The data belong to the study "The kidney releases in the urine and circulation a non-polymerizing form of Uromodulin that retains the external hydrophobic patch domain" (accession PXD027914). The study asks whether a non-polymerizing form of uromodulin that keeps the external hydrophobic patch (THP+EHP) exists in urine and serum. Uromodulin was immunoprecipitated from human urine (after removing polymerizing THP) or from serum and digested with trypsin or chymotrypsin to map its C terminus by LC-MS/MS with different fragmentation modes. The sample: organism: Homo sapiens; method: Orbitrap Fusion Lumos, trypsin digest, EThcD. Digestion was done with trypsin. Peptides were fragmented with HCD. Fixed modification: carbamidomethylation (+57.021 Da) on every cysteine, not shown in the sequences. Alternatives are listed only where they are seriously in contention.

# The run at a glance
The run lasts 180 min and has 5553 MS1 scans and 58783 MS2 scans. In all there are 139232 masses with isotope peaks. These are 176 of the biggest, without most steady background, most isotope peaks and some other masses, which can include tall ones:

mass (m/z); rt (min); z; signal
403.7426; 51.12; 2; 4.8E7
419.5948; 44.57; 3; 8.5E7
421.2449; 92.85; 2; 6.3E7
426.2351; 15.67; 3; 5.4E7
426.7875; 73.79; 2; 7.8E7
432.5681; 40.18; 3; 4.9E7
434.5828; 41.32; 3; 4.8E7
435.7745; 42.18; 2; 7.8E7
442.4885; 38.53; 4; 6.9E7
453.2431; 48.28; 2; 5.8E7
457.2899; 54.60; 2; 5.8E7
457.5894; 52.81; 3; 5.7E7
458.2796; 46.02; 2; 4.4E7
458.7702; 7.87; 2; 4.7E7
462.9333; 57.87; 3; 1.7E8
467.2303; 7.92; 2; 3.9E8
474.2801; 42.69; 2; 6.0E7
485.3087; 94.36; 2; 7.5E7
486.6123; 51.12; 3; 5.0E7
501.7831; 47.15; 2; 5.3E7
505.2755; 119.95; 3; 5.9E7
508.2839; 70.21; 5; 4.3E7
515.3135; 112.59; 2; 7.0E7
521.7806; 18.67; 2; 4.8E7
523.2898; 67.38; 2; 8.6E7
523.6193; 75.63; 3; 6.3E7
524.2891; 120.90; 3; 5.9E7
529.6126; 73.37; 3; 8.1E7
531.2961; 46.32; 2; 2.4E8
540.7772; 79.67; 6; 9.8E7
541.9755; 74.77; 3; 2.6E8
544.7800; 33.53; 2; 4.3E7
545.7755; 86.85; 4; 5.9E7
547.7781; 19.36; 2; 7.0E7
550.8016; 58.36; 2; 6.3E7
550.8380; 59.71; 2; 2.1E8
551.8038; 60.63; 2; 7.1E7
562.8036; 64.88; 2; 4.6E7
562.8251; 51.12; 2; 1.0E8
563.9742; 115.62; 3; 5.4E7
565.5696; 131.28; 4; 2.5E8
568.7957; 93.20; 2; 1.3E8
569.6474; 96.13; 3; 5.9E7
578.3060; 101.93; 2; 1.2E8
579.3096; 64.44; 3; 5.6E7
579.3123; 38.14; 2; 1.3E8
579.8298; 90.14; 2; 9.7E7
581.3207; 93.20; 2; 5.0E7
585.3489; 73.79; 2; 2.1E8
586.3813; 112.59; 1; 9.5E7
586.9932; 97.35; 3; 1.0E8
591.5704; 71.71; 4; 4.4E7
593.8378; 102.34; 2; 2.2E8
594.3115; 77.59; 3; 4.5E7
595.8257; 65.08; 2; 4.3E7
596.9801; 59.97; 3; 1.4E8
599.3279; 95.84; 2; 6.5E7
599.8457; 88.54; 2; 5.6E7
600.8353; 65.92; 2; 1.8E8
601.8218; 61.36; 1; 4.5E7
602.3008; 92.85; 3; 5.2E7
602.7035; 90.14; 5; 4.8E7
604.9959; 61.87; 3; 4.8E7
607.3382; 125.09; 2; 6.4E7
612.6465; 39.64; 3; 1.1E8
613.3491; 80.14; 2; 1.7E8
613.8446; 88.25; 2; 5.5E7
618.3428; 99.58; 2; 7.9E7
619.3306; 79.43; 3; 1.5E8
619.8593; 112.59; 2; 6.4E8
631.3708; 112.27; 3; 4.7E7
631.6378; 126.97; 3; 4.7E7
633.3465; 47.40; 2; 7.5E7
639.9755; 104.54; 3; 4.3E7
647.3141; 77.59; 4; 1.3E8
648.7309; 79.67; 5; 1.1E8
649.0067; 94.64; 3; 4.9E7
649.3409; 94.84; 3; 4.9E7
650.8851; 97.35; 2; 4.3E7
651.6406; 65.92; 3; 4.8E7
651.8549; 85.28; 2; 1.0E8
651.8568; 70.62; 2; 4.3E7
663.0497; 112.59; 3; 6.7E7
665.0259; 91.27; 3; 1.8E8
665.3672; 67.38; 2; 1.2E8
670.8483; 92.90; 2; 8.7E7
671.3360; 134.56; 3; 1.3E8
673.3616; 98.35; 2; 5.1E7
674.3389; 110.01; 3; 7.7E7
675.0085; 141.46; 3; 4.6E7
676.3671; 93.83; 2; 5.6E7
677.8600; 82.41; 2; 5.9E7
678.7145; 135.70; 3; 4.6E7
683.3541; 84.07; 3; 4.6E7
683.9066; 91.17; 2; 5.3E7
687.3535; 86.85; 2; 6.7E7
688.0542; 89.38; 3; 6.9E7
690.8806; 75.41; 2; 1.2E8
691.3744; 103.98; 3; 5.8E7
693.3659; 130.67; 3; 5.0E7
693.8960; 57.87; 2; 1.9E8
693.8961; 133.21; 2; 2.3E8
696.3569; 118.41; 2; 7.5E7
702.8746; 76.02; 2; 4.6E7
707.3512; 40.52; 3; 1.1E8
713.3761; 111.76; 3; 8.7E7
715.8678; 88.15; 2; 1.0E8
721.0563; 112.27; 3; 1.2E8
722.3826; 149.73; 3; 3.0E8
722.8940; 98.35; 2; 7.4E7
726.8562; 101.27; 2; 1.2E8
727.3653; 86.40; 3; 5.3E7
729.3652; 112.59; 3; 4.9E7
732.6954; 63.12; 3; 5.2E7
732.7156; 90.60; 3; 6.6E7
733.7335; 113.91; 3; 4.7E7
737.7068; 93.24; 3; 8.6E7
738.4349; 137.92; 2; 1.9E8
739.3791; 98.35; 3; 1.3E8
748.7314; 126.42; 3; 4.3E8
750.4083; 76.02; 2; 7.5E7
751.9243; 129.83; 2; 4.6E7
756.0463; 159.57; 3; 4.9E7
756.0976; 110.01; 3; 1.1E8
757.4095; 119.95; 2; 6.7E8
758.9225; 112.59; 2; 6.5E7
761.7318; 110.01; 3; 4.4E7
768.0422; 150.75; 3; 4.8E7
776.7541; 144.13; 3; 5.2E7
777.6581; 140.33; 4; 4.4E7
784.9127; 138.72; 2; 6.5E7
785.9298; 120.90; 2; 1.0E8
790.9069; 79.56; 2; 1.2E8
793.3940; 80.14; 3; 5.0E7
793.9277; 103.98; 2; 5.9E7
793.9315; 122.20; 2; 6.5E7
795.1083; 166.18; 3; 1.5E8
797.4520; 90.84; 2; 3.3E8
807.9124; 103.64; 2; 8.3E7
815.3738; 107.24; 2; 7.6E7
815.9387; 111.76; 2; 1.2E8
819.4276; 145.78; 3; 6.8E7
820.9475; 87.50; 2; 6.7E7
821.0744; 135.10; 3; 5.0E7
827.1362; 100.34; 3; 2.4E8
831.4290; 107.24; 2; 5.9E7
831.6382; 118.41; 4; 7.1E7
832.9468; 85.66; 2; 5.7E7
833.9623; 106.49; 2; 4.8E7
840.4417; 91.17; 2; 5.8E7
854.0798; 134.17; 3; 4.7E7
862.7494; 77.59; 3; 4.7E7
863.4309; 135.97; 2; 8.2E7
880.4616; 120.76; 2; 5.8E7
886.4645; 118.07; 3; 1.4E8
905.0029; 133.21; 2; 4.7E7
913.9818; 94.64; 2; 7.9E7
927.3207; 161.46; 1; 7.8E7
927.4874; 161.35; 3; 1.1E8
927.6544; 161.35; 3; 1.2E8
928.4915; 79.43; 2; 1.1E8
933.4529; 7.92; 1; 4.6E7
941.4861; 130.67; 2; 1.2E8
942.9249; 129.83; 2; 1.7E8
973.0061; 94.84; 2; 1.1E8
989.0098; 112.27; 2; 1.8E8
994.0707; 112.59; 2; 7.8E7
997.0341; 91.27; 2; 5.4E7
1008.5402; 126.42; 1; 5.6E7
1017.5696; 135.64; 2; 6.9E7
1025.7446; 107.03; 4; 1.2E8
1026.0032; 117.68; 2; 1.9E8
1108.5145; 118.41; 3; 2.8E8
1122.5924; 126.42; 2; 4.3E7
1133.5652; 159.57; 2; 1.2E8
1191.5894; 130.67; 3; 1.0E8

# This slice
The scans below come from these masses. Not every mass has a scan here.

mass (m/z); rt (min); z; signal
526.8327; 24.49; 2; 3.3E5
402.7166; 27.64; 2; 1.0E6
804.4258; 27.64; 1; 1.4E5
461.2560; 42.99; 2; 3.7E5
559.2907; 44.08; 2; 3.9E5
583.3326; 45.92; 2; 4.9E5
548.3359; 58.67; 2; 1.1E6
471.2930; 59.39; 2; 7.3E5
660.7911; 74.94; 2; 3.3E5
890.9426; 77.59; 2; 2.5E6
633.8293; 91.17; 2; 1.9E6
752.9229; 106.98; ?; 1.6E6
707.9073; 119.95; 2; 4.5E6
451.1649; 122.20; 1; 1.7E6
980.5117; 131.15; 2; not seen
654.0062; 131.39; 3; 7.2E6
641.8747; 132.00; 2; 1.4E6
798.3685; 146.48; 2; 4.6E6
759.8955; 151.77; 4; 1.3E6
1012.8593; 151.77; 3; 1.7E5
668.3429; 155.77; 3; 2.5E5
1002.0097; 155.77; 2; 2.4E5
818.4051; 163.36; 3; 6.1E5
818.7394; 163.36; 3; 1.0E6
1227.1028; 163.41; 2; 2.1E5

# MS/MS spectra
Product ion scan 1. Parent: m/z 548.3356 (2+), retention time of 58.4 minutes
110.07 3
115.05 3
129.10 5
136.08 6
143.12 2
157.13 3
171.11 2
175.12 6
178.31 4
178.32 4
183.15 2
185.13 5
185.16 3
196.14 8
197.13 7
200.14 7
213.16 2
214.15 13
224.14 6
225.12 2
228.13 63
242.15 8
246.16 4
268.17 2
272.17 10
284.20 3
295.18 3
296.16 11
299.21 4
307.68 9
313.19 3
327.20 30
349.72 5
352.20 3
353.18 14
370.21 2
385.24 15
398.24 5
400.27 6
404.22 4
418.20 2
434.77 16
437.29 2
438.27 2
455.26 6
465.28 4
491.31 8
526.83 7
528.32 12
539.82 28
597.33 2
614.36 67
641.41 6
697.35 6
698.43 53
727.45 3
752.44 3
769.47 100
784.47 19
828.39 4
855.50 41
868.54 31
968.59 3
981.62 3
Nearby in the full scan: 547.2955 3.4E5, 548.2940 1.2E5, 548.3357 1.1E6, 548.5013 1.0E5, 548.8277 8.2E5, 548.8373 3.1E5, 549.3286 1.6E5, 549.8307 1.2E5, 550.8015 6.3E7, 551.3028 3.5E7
Top hit: (+43.01)-ALVAGLQKPR
How sure: 85%
Also possible: another sequence or form - 15%
Interpreted peaks: 175.12 y1 | 272.17 y2 | 400.27 y3 | 528.32 y4 | 641.41 y5 | 698.43 y6 | 349.72 y6 2+ | 769.47 y7 | 385.24 y7 2+ | 868.54 y8 | 434.77 y8 2+ | 981.62 y9 | 491.31 y9 2+ | 115.05 b1 | 228.13 b2 | 327.20 b3 | 398.24 b4 | 455.26 b5 | 752.44 y7-NH3 | 200.14 a2 | 299.21 a3 | 539.82 p-NH3 2+ | 143.12 internal VA-CO | 171.11 internal VA | 185.16 internal LV-CO | 213.16 internal LV | 214.15 internal LQ-CO | 242.15 internal LQ | 284.20 internal LVA | 370.21 internal AGLQ

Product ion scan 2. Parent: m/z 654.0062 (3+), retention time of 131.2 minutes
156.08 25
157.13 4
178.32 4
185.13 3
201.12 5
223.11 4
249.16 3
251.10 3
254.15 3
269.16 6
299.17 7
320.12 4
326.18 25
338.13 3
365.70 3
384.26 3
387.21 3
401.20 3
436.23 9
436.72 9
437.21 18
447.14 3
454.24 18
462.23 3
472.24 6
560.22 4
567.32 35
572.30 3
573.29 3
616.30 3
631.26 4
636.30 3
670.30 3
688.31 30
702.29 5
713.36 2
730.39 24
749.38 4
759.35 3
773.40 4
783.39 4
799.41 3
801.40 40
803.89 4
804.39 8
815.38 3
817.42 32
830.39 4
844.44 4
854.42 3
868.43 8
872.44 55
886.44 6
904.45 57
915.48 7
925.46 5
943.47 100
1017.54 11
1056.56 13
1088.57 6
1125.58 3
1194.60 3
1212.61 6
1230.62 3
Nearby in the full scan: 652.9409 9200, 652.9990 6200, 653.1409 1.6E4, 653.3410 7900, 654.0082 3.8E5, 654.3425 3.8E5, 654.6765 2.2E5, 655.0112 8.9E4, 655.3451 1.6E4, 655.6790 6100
Top hit: KLSDEDIAAISSYIQGLH
How sure: 50%
Also possible: KLSDEDIAALSSYIQGLH - 50%
Leucine and isoleucine cannot be told apart here.
Interpreted peaks, taking the likeliest candidate: 156.08 y1 | 269.16 y2 | 326.18 y3 | 454.24 y4 | 567.32 y5 | 730.39 y6 | 365.70 y6 2+ | 817.42 y7 | 904.45 y8 | 1017.54 y9 | 1088.57 y10 | 573.29 b5 | 688.31 b6 | 801.40 b7 | 401.20 b7 2+ | 872.44 b8 | 436.72 b8 2+ | 943.47 b9 | 472.24 b9 2+ | 1056.56 b10 | 572.30 b11 2+ | 1230.62 b12 | 436.23 y4-H2O | 437.21 y4-NH3 | 713.36 y6-NH3 | 799.41 y7-H2O | 886.44 y8-H2O | 670.30 b6-H2O | 783.39 b7-H2O | 854.42 b8-H2O | 925.46 b9-H2O | 1125.58 b11-H2O | 1212.61 b12-H2O | 773.40 a7 | 844.44 a8 | 915.48 a9 | 157.13 internal IA-CO | 185.13 internal IA | 201.12 internal LS | 223.11 internal SY-CO | 251.10 internal SY | 299.17 internal IQG | 320.12 internal SSY-H2O | 338.13 internal SSY | 447.14 internal SDED | 462.23 internal YIQG

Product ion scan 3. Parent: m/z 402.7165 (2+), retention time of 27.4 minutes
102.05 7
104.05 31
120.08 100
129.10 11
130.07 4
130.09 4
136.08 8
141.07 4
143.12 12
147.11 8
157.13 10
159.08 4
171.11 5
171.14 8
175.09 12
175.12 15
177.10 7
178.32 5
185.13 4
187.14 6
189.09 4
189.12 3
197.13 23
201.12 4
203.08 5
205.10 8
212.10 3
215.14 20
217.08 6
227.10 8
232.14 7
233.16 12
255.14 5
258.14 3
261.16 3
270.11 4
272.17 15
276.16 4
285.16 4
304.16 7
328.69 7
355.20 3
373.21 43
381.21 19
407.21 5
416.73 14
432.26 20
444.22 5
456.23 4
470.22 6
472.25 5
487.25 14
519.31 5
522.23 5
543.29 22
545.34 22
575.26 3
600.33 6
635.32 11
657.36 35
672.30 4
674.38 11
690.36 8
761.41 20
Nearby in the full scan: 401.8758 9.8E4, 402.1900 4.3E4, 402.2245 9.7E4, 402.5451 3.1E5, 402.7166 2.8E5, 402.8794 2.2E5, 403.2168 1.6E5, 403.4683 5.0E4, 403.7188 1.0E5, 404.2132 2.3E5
Top hit: FGINPEK
How sure: 99%
Interpreted peaks: 147.11 y1 | 276.16 y2 | 373.21 y3 | 487.25 y4 | 600.33 y5 | 657.36 y6 | 205.10 b2 | 129.10 y1-H2O | 130.09 y1-NH3 | 258.14 y2-H2O | 355.20 y3-H2O | 470.22 y4-NH3 | 177.10 a2 | 285.16 internal GIN | 102.05 immonium E | 120.08 immonium F
Looks chimeric with: ELMASEIKER (3+, m/z 402.54): 175.12 y1 | 304.16 y2 | 432.26 y3 | 545.34 y4 | 674.38 y5 | 761.41 y6

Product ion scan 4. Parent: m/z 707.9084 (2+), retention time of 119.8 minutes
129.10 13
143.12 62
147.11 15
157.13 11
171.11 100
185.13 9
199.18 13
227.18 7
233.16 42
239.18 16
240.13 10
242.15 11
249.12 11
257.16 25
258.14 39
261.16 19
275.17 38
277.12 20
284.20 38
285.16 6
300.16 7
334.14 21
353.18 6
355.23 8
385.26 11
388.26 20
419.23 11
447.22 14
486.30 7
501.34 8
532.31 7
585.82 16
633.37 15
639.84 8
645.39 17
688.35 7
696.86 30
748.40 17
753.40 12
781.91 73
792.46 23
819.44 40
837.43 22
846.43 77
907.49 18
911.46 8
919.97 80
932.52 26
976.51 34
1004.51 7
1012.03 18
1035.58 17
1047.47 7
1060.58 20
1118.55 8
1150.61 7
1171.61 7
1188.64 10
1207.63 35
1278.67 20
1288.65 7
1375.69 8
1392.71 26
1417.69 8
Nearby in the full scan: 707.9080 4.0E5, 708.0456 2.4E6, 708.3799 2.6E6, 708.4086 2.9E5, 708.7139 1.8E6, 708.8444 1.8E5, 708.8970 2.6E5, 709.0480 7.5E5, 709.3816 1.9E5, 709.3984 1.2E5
Top hit: LLQQLADFTPLR
How sure: 90%
Interpreted peaks: 385.26 y3 | 486.30 y4 | 633.37 y5 | 748.40 y6 | 819.44 y7 | 932.52 y8 | 1060.58 y9 | 1188.64 y10 | 227.18 b2 | 355.23 b3 | 1171.61 y10-NH3 | 585.82 y10-H2O 2+ | 199.18 a2

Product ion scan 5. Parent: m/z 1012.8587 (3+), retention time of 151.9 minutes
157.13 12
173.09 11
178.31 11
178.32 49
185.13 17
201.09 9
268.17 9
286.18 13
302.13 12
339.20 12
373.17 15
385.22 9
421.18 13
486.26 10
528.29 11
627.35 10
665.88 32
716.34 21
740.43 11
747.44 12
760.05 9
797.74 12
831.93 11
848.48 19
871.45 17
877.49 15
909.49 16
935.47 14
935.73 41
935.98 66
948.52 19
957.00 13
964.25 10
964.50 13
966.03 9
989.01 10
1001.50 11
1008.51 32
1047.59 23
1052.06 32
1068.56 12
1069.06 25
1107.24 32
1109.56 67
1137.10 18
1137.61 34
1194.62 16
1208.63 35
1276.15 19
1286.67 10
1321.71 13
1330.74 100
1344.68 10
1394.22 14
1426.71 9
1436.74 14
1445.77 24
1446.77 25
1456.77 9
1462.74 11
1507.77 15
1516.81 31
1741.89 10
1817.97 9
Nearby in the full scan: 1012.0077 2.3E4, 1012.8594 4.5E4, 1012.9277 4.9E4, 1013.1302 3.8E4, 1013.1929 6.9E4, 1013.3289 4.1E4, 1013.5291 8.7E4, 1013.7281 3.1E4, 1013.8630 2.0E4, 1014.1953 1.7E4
Top hit: IATAEYDGLGDISTLADPSVVAHLIETHK
How sure: 99%
Interpreted peaks: 385.22 y3 | 627.35 y5 | 740.43 y6 | 877.49 y7 | 948.52 y8 | 1047.59 y9 | 1330.74 y12 | 665.88 y12 2+ | 1445.77 y13 | 1516.81 y14 | 1817.97 y17 | 909.49 y17 2+ | 966.03 y18 2+ | 1052.06 y20 2+ | 1137.10 y22 2+ | 1194.62 y23 2+ | 1276.15 y24 2+ | 1426.71 y27 2+ | 185.13 b2 | 286.18 b3 | 486.26 b5 | 268.17 b3-H2O | 339.20 b4-H2O | 157.13 a2 | 302.13 internal TAE | 373.17 internal ATAE | 1137.61 y22 2+ M+1 | 1446.77 y13 M+1

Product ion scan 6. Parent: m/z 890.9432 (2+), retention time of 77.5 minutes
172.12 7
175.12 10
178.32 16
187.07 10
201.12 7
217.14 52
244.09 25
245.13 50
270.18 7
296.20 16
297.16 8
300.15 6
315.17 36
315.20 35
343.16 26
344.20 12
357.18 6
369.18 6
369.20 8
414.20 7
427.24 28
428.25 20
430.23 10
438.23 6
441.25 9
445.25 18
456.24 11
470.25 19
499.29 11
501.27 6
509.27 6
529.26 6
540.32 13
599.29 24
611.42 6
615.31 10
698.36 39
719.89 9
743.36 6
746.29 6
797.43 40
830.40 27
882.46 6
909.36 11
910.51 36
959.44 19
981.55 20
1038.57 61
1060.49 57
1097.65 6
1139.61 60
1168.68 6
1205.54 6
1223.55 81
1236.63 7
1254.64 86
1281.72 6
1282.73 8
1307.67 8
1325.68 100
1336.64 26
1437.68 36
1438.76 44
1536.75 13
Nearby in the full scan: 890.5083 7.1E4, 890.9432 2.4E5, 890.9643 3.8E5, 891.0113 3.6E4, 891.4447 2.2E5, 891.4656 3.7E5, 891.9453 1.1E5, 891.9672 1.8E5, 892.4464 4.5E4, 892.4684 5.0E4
Top hit: MIVTLYTESQNADPAK
How sure: 99%
Interpreted peaks: 315.20 y3 | 430.23 y4 | 501.27 y5 | 615.31 y6 | 743.36 y7 | 830.40 y8 | 959.44 y9 | 1060.49 y10 | 1223.55 y11 | 1336.64 y12 | 1437.68 y13 | 1536.75 y14 | 245.13 b2 | 344.20 b3 | 445.25 b4 | 201.12 y2-NH3 | 1205.54 y11-H2O | 427.24 b4-H2O | 540.32 b5-H2O | 217.14 a2
Looks chimeric with: GEGVLADTGALVVETGHR (2+, m/z 890.96): 175.12 y1 | 187.07 b2 | 244.09 b3 | 343.16 b4 | 369.20 y3 | 456.24 b5 | 470.25 y4 | 599.29 y5 | 698.36 y6 | 797.43 y7 | 910.51 y8 | 981.55 y9 | 1038.57 y10 | 1139.61 y11 | 1254.64 y12 | 1325.68 y13 | 1438.76 y14

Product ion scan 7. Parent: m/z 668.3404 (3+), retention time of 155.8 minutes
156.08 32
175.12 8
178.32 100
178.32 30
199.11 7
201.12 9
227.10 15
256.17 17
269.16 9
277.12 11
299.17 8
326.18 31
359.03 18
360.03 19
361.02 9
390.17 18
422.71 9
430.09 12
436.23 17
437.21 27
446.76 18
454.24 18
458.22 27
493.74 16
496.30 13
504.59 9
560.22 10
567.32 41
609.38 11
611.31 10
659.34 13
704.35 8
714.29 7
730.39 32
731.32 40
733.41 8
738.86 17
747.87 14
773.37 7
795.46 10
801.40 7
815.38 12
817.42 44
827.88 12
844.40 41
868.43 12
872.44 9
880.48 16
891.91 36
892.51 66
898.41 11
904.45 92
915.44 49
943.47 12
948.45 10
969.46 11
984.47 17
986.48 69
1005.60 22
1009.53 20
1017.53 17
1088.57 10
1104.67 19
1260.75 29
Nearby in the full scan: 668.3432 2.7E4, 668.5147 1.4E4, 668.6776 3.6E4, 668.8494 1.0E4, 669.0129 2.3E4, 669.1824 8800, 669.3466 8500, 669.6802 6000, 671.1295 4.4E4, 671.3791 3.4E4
Top hit: (+43.01)-KLSDEDIAAISSYIQGLH
How sure: 45%
Also possible: (+43.01)-KLSDEDIAALSSYIQGLH - 45%; another sequence or form - 10%
Leucine and isoleucine cannot be told apart here.
Interpreted peaks, taking the likeliest candidate: 156.08 y1 | 269.16 y2 | 326.18 y3 | 454.24 y4 | 567.32 y5 | 730.39 y6 | 817.42 y7 | 904.45 y8 | 1017.53 y9 | 1088.57 y10 | 611.31 y17 3+ | 731.32 b6 | 844.40 b7 | 422.71 b7 2+ | 915.44 b8 | 458.22 b8 2+ | 986.48 b9 | 493.74 b9 2+ | 436.23 y4-H2O | 437.21 y4-NH3 | 714.29 b6-NH3 | 898.41 b8-NH3 | 969.46 b9-NH3 | 201.12 internal LS | 256.17 internal IAA | 299.17 internal IQG

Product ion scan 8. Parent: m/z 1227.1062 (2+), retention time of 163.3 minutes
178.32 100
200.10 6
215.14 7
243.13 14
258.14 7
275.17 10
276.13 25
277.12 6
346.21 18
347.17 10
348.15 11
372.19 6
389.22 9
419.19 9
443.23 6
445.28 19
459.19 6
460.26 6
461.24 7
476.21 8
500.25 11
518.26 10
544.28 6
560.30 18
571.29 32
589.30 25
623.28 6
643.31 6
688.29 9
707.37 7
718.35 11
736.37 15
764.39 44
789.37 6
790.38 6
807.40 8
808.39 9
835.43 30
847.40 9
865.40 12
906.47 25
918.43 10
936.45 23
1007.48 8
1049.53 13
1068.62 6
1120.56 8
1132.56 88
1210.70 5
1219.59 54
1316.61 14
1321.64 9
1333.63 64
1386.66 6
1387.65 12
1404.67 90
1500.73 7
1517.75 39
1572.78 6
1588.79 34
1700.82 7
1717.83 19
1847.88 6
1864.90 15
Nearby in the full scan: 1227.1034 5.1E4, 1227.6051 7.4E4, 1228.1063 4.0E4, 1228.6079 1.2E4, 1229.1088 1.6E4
Top hit: ELFQAFEALANSPEAAGFDVAQK
How sure: 99%
Interpreted peaks: 275.17 y2 | 346.21 y3 | 445.28 y4 | 560.30 y5 | 707.37 y6 | 764.39 y7 | 835.43 y8 | 906.47 y9 | 1132.56 y11 | 1219.59 y12 | 1333.63 y13 | 1404.67 y14 | 1517.75 y15 | 1588.79 y16 | 1717.83 y17 | 1864.90 y18 | 243.13 b2 | 518.26 b4 | 589.30 b5 | 736.37 b6 | 865.40 b7 | 936.45 b8 | 1049.53 b9 | 1120.56 b10 | 1321.64 b12 | 258.14 y2-NH3 | 1316.61 y13-NH3 | 1386.66 y14-H2O | 1387.65 y14-NH3 | 1500.73 y15-NH3 | 1700.82 y17-NH3 | 1847.88 y18-NH3 | 372.19 b3-H2O | 500.25 b4-H2O | 571.29 b5-H2O | 718.35 b6-H2O | 847.40 b7-H2O | 918.43 b8-H2O | 215.14 a2 | 200.10 internal QA | 276.13 internal FQ | 277.12 internal FE | 347.17 internal FQA | 348.15 internal AFE | 389.22 internal LFQ | 419.19 internal AFEA | 460.26 internal LFQA | 461.24 internal FEAL | 476.21 internal QAFE

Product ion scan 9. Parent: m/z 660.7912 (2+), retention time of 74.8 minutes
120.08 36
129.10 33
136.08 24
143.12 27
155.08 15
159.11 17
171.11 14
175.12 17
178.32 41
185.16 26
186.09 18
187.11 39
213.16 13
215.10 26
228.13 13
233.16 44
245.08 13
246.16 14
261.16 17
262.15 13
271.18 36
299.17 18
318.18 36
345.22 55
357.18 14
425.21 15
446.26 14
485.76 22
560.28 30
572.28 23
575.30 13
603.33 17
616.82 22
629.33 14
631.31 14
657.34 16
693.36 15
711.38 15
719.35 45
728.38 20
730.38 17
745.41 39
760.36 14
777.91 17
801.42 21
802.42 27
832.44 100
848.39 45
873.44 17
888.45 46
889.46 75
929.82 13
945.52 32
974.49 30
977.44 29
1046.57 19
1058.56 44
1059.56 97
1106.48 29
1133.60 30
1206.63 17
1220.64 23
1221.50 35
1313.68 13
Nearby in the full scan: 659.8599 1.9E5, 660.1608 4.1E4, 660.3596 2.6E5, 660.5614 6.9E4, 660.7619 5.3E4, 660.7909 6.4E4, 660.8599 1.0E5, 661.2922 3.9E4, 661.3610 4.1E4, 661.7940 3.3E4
Top hit: VDEEEFFYSR
How sure: 99%
Interpreted peaks: 175.12 y1 | 262.15 y2 | 425.21 y3 | 572.28 y4 | 719.35 y5 | 848.39 y6 | 977.44 y7 | 1106.48 y8 | 1221.50 y9 | 215.10 b2 | 187.11 a2 | 120.08 immonium F | 136.08 immonium Y

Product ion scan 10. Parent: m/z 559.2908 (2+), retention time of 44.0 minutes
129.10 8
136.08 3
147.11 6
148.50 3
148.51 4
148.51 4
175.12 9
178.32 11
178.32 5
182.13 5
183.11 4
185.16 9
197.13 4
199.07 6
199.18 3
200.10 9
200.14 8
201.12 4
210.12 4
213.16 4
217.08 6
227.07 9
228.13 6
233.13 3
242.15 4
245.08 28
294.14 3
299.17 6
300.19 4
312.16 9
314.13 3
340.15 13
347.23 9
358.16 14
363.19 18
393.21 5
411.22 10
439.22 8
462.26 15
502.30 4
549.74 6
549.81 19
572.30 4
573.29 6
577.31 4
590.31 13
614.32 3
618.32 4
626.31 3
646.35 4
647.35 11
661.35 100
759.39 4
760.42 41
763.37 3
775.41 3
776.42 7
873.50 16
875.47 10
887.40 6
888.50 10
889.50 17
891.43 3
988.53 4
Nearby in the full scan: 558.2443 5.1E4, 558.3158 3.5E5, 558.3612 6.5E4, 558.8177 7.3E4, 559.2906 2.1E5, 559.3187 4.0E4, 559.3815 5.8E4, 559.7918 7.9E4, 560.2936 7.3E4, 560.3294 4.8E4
Top hit: EDLVAQVSEK
How sure: 99%
Interpreted peaks: 147.11 y1 | 363.19 y3 | 462.26 y4 | 590.31 y5 | 661.35 y6 | 760.42 y7 | 873.50 y8 | 988.53 y9 | 245.08 b2 | 358.16 b3 | 129.10 y1-H2O | 572.30 y5-H2O | 573.29 y5-NH3 | 227.07 b2-H2O | 340.15 b3-H2O | 439.22 b4-H2O | 217.08 a2 | 185.16 internal LV-CO | 200.10 internal AQ | 200.14 internal QV-CO | 213.16 internal LV | 228.13 internal QV | 299.17 internal VAQ

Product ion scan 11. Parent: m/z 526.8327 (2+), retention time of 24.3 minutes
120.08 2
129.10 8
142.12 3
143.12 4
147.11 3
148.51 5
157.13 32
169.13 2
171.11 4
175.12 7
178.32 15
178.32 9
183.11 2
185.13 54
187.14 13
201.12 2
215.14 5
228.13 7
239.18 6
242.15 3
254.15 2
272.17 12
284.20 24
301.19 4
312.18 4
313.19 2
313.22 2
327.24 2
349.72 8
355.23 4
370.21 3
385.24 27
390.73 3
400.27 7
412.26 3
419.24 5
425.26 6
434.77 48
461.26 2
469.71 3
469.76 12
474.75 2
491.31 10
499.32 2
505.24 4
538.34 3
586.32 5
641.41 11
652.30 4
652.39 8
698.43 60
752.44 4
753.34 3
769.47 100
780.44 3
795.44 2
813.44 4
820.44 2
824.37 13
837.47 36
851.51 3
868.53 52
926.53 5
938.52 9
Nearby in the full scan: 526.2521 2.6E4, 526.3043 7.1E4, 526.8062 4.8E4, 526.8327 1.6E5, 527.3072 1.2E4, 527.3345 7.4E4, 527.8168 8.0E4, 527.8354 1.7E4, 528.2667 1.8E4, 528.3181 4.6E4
Relative to scan 1, this peptide measures about 43.01 Da lighter. The peaks in common include that scan's y5, y6, y6 2+, y7, y7 2+, y8, y8 2+ and y9 2+. Moved by the same mass: scan 1's b2 to 185.13, b3 to 284.20, b4 to 355.23, b5 to 412.26.
Top hit: ALVAGLQKPR
How sure: 99%
Interpreted peaks: 175.12 y1 | 272.17 y2 | 400.27 y3 | 641.41 y5 | 698.43 y6 | 349.72 y6 2+ | 769.47 y7 | 385.24 y7 2+ | 868.53 y8 | 434.77 y8 2+ | 491.31 y9 2+ | 185.13 b2 | 284.20 b3 | 355.23 b4 | 412.26 b5 | 752.44 y7-NH3 | 851.51 y8-NH3 | 157.13 a2 | 327.24 a4 | 143.12 internal VA-CO | 171.11 internal VA | 228.13 internal VAG | 242.15 internal LQ | 370.21 internal AGLQ

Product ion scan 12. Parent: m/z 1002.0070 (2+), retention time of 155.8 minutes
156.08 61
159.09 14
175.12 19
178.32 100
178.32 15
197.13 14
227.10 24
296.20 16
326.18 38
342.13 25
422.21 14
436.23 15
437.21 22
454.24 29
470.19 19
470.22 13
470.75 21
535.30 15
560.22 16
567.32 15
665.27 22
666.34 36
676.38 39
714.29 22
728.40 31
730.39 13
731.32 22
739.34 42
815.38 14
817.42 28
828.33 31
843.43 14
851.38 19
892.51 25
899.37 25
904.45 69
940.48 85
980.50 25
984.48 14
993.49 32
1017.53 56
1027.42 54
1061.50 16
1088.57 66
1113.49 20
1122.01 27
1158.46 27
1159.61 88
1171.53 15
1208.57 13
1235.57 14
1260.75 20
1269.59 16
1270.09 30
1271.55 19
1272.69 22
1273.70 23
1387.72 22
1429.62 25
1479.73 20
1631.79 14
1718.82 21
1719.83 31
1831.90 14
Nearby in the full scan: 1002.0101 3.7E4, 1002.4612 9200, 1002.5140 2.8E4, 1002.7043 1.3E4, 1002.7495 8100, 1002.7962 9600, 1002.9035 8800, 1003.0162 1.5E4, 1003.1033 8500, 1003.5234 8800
Top hit: (+43.01)-KLSDEDIAAISSYIQGLH
How sure: 45%
Also possible: (+43.01)-KLSDEDIAALSSYIQGLH - 45%; another sequence or form - 10%
Leucine and isoleucine cannot be told apart here.
Interpreted peaks, taking the likeliest candidate: 156.08 y1 | 326.18 y3 | 454.24 y4 | 567.32 y5 | 730.39 y6 | 817.42 y7 | 904.45 y8 | 1017.53 y9 | 1088.57 y10 | 1159.61 y11 | 1272.69 y12 | 1387.72 y13 | 1631.79 y15 | 1718.82 y16 | 1831.90 y17 | 731.32 b6 | 436.23 y4-H2O | 437.21 y4-NH3 | 470.22 b4-NH3 | 714.29 b6-NH3 | 993.49 p-NH3 2+ | 1273.70 y12 M+1 | 1719.83 y16 M+1

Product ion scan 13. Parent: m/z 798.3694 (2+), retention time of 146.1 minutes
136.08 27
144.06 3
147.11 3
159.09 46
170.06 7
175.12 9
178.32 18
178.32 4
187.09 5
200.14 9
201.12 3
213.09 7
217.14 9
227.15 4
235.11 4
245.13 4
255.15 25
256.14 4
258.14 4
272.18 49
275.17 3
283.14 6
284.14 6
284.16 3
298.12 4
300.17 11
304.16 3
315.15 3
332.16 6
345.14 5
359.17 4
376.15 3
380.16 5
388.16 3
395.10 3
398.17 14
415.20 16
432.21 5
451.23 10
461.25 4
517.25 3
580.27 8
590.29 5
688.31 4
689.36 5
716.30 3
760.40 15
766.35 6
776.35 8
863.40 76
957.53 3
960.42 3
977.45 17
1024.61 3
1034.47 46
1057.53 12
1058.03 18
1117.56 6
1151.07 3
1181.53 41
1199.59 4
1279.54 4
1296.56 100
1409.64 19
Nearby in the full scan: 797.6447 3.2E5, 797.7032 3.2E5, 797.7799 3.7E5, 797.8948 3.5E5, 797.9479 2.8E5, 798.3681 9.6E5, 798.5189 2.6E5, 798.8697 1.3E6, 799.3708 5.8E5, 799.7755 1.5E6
Top hit: WLDFGNPWEFER
How sure: 99%
Interpreted peaks: 175.12 y1 | 304.16 y2 | 451.23 y3 | 580.27 y4 | 766.35 y5 | 863.40 y6 | 432.21 y6 2+ | 977.45 y7 | 1034.47 y8 | 1181.53 y9 | 1296.56 y10 | 1409.64 y11 | 300.17 b2 | 415.20 b3 | 960.42 y7-NH3 | 1279.54 y10-NH3 | 716.30 b6-NH3 | 272.18 a2 | 256.14 internal PW-CO | 284.14 internal PW | 159.09 immonium W

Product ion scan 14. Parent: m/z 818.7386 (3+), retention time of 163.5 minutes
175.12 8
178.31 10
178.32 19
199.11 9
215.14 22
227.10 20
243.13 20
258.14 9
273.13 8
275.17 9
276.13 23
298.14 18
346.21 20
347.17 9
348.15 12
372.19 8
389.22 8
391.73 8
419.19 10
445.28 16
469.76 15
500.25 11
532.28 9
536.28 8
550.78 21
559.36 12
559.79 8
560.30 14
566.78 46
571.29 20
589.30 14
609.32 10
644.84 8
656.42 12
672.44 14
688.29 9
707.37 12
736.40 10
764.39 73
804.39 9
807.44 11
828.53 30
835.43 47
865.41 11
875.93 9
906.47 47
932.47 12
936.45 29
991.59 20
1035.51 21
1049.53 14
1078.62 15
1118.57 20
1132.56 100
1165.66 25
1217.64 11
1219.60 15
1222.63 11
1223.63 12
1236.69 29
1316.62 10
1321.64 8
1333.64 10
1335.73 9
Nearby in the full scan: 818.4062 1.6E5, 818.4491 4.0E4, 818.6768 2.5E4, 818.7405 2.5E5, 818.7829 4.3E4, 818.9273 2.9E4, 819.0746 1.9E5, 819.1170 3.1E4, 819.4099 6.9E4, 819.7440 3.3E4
Top hit: ELFQAFEALANSPEAAGFDVAQK as its M+1 isotope
How sure: 99%
Interpreted peaks: 275.17 y2 | 346.21 y3 | 445.28 y4 | 560.30 y5 | 707.37 y6 | 764.39 y7 | 835.43 y8 | 906.47 y9 | 1035.51 y10 | 1132.56 y11 | 566.78 y11 2+ | 1219.60 y12 | 1333.64 y13 | 243.13 b2 | 589.30 b5 | 865.41 b7 | 936.45 b8 | 1049.53 b9 | 1321.64 b12 | 258.14 y2-NH3 | 1316.62 y13-NH3 | 372.19 b3-H2O | 500.25 b4-H2O | 571.29 b5-H2O | 215.14 a2 | 199.11 internal PE-CO | 227.10 internal PE | 276.13 internal FQ | 298.14 internal PEA | 347.17 internal FQA | 348.15 internal AFE | 389.22 internal LFQ | 419.19 internal AFEA

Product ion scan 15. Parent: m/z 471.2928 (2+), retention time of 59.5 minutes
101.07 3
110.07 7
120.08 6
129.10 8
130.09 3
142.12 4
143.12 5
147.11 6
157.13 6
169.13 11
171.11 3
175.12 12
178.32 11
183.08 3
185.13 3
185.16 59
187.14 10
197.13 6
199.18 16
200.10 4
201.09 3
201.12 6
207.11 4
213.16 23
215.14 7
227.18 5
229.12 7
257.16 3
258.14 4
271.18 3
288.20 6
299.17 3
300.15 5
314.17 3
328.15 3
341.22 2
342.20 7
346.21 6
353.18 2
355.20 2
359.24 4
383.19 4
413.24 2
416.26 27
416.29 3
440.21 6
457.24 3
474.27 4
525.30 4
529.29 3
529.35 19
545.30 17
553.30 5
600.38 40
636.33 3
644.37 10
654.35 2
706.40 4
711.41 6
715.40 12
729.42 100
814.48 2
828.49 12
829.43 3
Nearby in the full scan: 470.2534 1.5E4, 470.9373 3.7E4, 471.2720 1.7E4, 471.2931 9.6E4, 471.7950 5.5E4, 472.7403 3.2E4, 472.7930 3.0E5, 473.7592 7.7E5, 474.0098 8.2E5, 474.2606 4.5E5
Top hit: LVEALGAIR
How sure: 99%
Interpreted peaks: 175.12 y1 | 288.20 y2 | 359.24 y3 | 416.26 y4 | 529.35 y5 | 600.38 y6 | 729.42 y7 | 828.49 y8 | 213.16 b2 | 342.20 b3 | 413.24 b4 | 271.18 y2-NH3 | 711.41 y7-H2O | 185.16 a2 | 143.12 internal LG-CO | 157.13 internal AL-CO | 171.11 internal LG | 183.08 internal EA-H2O | 185.13 internal AL | 201.09 internal EA | 201.12 internal VE-CO | 229.12 internal VE | 300.15 internal VEA | 314.17 internal EAL
Looks chimeric with: LTPVGEGIVAQAQK (3+, m/z 470.94): 147.11 y1 | 215.14 b2 | 346.21 y3 | 474.27 y4 | 545.30 y5 | 644.37 y6 | 654.35 b7 | 814.48 y8

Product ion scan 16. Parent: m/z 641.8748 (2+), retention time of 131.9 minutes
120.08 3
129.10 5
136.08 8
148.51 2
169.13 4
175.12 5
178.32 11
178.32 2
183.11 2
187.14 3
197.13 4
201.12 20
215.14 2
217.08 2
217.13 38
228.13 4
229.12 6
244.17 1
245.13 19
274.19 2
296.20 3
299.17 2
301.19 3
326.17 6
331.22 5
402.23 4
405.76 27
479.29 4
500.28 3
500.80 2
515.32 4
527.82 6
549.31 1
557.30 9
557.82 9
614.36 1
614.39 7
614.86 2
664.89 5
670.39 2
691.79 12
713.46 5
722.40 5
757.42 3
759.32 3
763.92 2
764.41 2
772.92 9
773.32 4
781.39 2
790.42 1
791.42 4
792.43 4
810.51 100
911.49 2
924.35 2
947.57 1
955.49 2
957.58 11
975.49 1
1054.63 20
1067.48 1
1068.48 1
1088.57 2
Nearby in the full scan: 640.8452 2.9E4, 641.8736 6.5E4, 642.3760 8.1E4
Top hit: DLPFPVVLTGPK
How sure: 99%
Interpreted peaks: 244.17 y2 | 301.19 y3 | 402.23 y4 | 515.32 y5 | 614.39 y6 | 713.46 y7 | 810.51 y8 | 405.76 y8 2+ | 957.58 y9 | 479.29 y9 2+ | 1054.63 y10 | 527.82 y10 2+ | 229.12 b2 | 326.17 b3 | 129.10 y1-H2O | 201.12 a2 | 169.13 internal PV-CO | 187.14 internal LT-CO | 197.13 internal PV | 215.14 internal LT | 217.13 internal PF-CO | 245.13 internal PF | 296.20 internal PVV | 120.08 immonium F

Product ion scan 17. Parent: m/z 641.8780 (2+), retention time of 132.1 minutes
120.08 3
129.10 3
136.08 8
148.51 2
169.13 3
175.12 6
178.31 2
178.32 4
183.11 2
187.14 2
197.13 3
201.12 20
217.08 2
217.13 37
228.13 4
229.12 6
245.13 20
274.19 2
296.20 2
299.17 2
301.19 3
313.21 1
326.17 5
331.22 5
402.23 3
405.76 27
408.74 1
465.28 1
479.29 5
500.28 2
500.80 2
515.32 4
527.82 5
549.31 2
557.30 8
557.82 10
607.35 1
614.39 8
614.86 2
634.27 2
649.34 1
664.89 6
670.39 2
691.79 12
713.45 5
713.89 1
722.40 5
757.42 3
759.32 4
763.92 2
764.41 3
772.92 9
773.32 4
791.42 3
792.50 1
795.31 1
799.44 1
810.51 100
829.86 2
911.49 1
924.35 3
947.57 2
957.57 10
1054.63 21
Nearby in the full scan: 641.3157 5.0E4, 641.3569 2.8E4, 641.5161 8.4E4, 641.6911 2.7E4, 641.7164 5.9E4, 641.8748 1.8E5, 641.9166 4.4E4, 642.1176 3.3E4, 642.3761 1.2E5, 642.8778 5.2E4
The same precursor as scan 16 and at about the same time. Shared peaks include that scan's y6, y7, y8, y8 2+, y9, y9 2+, y10 and y10 2+.
Top hit: DLPFPVVLTGPK
How sure: 90%
Interpreted peaks: 301.19 y3 | 402.23 y4 | 515.32 y5 | 614.39 y6 | 713.45 y7 | 810.51 y8 | 405.76 y8 2+ | 957.57 y9 | 479.29 y9 2+ | 1054.63 y10 | 527.82 y10 2+ | 229.12 b2 | 326.17 b3 | 129.10 y1-H2O | 792.50 y8-H2O | 201.12 a2 | 169.13 internal PV-CO | 197.13 internal PV | 217.13 internal PF-CO | 245.13 internal PF | 296.20 internal PVV | 120.08 immonium F

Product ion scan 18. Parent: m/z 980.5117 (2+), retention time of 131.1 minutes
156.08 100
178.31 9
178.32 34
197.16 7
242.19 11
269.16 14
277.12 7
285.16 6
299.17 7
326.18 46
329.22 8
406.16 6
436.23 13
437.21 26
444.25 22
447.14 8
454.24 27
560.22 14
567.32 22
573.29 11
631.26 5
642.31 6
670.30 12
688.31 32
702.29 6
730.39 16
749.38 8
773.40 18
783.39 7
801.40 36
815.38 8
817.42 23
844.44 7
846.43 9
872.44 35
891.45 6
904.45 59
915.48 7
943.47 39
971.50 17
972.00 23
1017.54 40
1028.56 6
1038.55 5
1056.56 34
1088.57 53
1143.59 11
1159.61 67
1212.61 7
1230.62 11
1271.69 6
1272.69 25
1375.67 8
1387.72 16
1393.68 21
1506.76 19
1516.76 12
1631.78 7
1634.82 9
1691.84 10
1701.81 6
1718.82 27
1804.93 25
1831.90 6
Top hit: KLSDEDIAAISSYIQGLH
How sure: 45%
Also possible: KLSDEDIAALSSYIQGLH - 45%
Leucine and isoleucine cannot be told apart here.
Interpreted peaks, taking the likeliest candidate: 156.08 y1 | 269.16 y2 | 326.18 y3 | 454.24 y4 | 567.32 y5 | 730.39 y6 | 817.42 y7 | 904.45 y8 | 1017.54 y9 | 1088.57 y10 | 1159.61 y11 | 1272.69 y12 | 1387.72 y13 | 1516.76 y14 | 1631.78 y15 | 1718.82 y16 | 1831.90 y17 | 242.19 b2 | 329.22 b3 | 444.25 b4 | 573.29 b5 | 688.31 b6 | 801.40 b7 | 872.44 b8 | 943.47 b9 | 1056.56 b10 | 1143.59 b11 | 1230.62 b12 | 1393.68 b13 | 1506.76 b14 | 1634.82 b15 | 1691.84 b16 | 846.43 b16 2+ | 1804.93 b17 | 436.23 y4-H2O | 437.21 y4-NH3 | 1701.81 y16-NH3 | 670.30 b6-H2O | 783.39 b7-H2O | 1038.55 b10-H2O | 1212.61 b12-H2O | 1375.67 b13-H2O | 773.40 a7 | 844.44 a8 | 915.48 a9 | 1028.56 a10 | 971.50 p-H2O 2+ | 972.00 p-NH3 2+ | 299.17 internal IQG | 447.14 internal SDED

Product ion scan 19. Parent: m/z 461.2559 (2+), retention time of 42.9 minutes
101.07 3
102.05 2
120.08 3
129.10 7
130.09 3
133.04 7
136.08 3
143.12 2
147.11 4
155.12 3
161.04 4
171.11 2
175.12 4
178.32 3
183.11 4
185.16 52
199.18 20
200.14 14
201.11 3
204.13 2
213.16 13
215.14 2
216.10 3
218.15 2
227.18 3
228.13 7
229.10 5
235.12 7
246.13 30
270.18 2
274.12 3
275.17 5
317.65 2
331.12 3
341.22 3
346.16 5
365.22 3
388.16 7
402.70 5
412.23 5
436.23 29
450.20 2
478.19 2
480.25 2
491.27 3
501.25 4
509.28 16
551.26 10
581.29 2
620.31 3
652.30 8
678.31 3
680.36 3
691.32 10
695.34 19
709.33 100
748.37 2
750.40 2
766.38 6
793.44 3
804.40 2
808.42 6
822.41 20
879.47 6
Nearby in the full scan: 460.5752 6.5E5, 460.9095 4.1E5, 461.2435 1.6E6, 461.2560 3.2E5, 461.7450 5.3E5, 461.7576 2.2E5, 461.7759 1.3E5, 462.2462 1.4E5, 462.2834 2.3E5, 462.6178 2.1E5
Top hit: LINTDFAK
How sure: 90%
Interpreted peaks: 147.11 y1 | 218.15 y2 | 365.22 y3 | 480.25 y4 | 581.29 y5 | 695.34 y6 | 808.42 y7 | 227.18 b2 | 341.22 b3 | 129.10 y1-H2O | 130.09 y1-NH3 | 200.14 y2-H2O | 678.31 y6-NH3 | 199.18 a2 | 120.08 immonium F
Looks chimeric with: CINLLEQPHAGK (3+, m/z 460.57): 204.13 y2 | 274.12 b2 | 275.17 y3 | 388.16 b3 | 412.23 y4 | 501.25 b4 | 509.28 y5 | 766.38 y7 | 879.47 y8

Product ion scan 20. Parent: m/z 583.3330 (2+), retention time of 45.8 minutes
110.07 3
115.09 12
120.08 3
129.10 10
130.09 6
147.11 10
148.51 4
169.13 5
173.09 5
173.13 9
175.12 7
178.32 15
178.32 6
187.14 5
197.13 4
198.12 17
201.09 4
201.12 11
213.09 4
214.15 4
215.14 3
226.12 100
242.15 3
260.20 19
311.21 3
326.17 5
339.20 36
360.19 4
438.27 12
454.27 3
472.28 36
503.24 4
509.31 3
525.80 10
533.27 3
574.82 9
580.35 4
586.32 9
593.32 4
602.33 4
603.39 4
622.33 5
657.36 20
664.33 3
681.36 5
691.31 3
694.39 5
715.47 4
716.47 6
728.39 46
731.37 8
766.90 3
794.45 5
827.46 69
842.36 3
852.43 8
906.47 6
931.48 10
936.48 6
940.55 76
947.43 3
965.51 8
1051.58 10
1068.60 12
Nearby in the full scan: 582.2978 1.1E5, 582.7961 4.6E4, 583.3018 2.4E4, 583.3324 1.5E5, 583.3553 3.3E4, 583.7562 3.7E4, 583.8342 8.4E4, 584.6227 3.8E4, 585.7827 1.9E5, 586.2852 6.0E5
Top hit: PQIVAANPDLK
How sure: 99%
Interpreted peaks: 147.11 y1 | 260.20 y2 | 472.28 y4 | 586.32 y5 | 657.36 y6 | 728.39 y7 | 827.46 y8 | 940.55 y9 | 1068.60 y10 | 226.12 b2 | 339.20 b3 | 438.27 b4 | 509.31 b5 | 580.35 b6 | 694.39 b7 | 906.47 b9 | 129.10 y1-H2O | 130.09 y1-NH3 | 454.27 y4-H2O | 1051.58 y10-NH3 | 525.80 y10-H2O 2+ | 198.12 a2 | 311.21 a3 | 574.82 p-NH3 2+ | 213.09 internal PD | 214.15 internal QI-CO | 242.15 internal QI | 326.17 internal PDL

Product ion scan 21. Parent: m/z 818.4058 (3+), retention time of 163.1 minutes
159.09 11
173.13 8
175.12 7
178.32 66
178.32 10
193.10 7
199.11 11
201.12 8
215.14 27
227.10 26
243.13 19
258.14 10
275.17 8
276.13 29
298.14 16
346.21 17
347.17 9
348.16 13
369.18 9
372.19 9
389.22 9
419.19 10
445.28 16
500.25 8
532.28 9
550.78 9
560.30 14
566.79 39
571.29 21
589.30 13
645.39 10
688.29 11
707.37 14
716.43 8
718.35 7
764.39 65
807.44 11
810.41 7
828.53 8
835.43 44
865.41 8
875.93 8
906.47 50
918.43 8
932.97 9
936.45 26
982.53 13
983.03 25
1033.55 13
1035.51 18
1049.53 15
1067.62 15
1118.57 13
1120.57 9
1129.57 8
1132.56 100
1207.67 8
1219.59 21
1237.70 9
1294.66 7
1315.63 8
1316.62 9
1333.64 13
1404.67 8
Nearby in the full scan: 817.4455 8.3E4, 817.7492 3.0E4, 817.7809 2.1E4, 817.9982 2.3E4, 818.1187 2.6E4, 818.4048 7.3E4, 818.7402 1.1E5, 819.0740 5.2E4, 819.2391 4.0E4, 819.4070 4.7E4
Same neutral mass as scan 8, in a different charge state and at about the same time. Recurring here: scan 8's y6, y7, y8, y9, y11, y12, y13 and y14.
Top hit: ELFQAFEALANSPEAAGFDVAQK
How sure: 99%
Interpreted peaks: 275.17 y2 | 346.21 y3 | 445.28 y4 | 560.30 y5 | 707.37 y6 | 764.39 y7 | 835.43 y8 | 906.47 y9 | 1035.51 y10 | 1132.56 y11 | 566.79 y11 2+ | 1219.59 y12 | 1333.64 y13 | 1404.67 y14 | 243.13 b2 | 589.30 b5 | 865.41 b7 | 936.45 b8 | 1049.53 b9 | 1120.57 b10 | 258.14 y2-NH3 | 1315.63 y13-H2O | 1316.62 y13-NH3 | 372.19 b3-H2O | 500.25 b4-H2O | 571.29 b5-H2O | 718.35 b6-H2O | 918.43 b8-H2O | 215.14 a2 | 199.11 internal PE-CO | 227.10 internal PE | 276.13 internal FQ | 298.14 internal PEA | 347.17 internal FQA | 348.16 internal AFE | 369.18 internal PEAA | 389.22 internal LFQ | 419.19 internal AFEA

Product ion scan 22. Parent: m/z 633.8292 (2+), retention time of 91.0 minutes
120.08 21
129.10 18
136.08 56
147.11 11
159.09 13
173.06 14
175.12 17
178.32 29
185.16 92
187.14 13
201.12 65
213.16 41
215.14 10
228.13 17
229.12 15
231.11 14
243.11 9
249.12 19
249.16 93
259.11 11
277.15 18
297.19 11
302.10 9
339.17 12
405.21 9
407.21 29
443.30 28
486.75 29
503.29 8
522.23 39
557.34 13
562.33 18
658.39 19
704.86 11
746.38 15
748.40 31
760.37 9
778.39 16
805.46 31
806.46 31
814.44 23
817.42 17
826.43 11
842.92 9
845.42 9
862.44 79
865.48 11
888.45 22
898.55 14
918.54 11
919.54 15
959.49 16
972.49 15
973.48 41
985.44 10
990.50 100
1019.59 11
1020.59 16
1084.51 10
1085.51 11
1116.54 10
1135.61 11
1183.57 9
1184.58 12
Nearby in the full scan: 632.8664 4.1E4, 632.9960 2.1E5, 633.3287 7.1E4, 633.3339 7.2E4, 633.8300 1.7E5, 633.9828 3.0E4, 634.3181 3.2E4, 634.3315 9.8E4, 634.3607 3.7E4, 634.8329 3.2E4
Top hit: YIQNLLDMTR
How sure: 98%
Interpreted peaks: 175.12 y1 | 407.21 y3 | 522.23 y4 | 748.40 y6 | 862.44 y7 | 990.50 y8 | 277.15 b2 | 405.21 b3 | 845.42 y7-NH3 | 972.49 y8-H2O | 486.75 y8-H2O 2+ | 973.48 b8-H2O | 249.16 a2 | 136.08 immonium Y

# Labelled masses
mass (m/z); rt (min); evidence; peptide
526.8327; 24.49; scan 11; ALVAGLQKPR
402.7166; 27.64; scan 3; FGINPEK
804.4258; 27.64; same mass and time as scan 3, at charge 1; FGINPEK
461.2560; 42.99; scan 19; LINTDFAK
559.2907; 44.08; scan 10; EDLVAQVSEK
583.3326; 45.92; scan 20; PQIVAANPDLK
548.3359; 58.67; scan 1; (+43.01)-ALVAGLQKPR
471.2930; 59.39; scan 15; LVEALGAIR
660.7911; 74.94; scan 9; VDEEEFFYSR
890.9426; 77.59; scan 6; MIVTLYTESQNADPAK
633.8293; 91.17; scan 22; YIQNLLDMTR
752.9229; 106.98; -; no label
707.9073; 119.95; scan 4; LLQQLADFTPLR
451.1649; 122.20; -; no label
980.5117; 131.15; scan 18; KLSDEDIAAISSYIQGLH (I or L uncertain)
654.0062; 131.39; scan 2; KLSDEDIAAISSYIQGLH (I or L uncertain)
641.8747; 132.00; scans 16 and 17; DLPFPVVLTGPK
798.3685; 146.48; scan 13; WLDFGNPWEFER
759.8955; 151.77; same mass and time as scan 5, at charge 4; IATAEYDGLGDISTLADPSVVAHLIETHK
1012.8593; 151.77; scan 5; IATAEYDGLGDISTLADPSVVAHLIETHK
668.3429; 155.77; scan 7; (+43.01)-KLSDEDIAAISSYIQGLH (I or L uncertain)
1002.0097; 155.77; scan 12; (+43.01)-KLSDEDIAAISSYIQGLH (I or L uncertain)
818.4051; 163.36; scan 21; ELFQAFEALANSPEAAGFDVAQK
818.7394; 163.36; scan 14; ELFQAFEALANSPEAAGFDVAQK as its M+1 isotope
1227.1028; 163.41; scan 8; ELFQAFEALANSPEAAGFDVAQK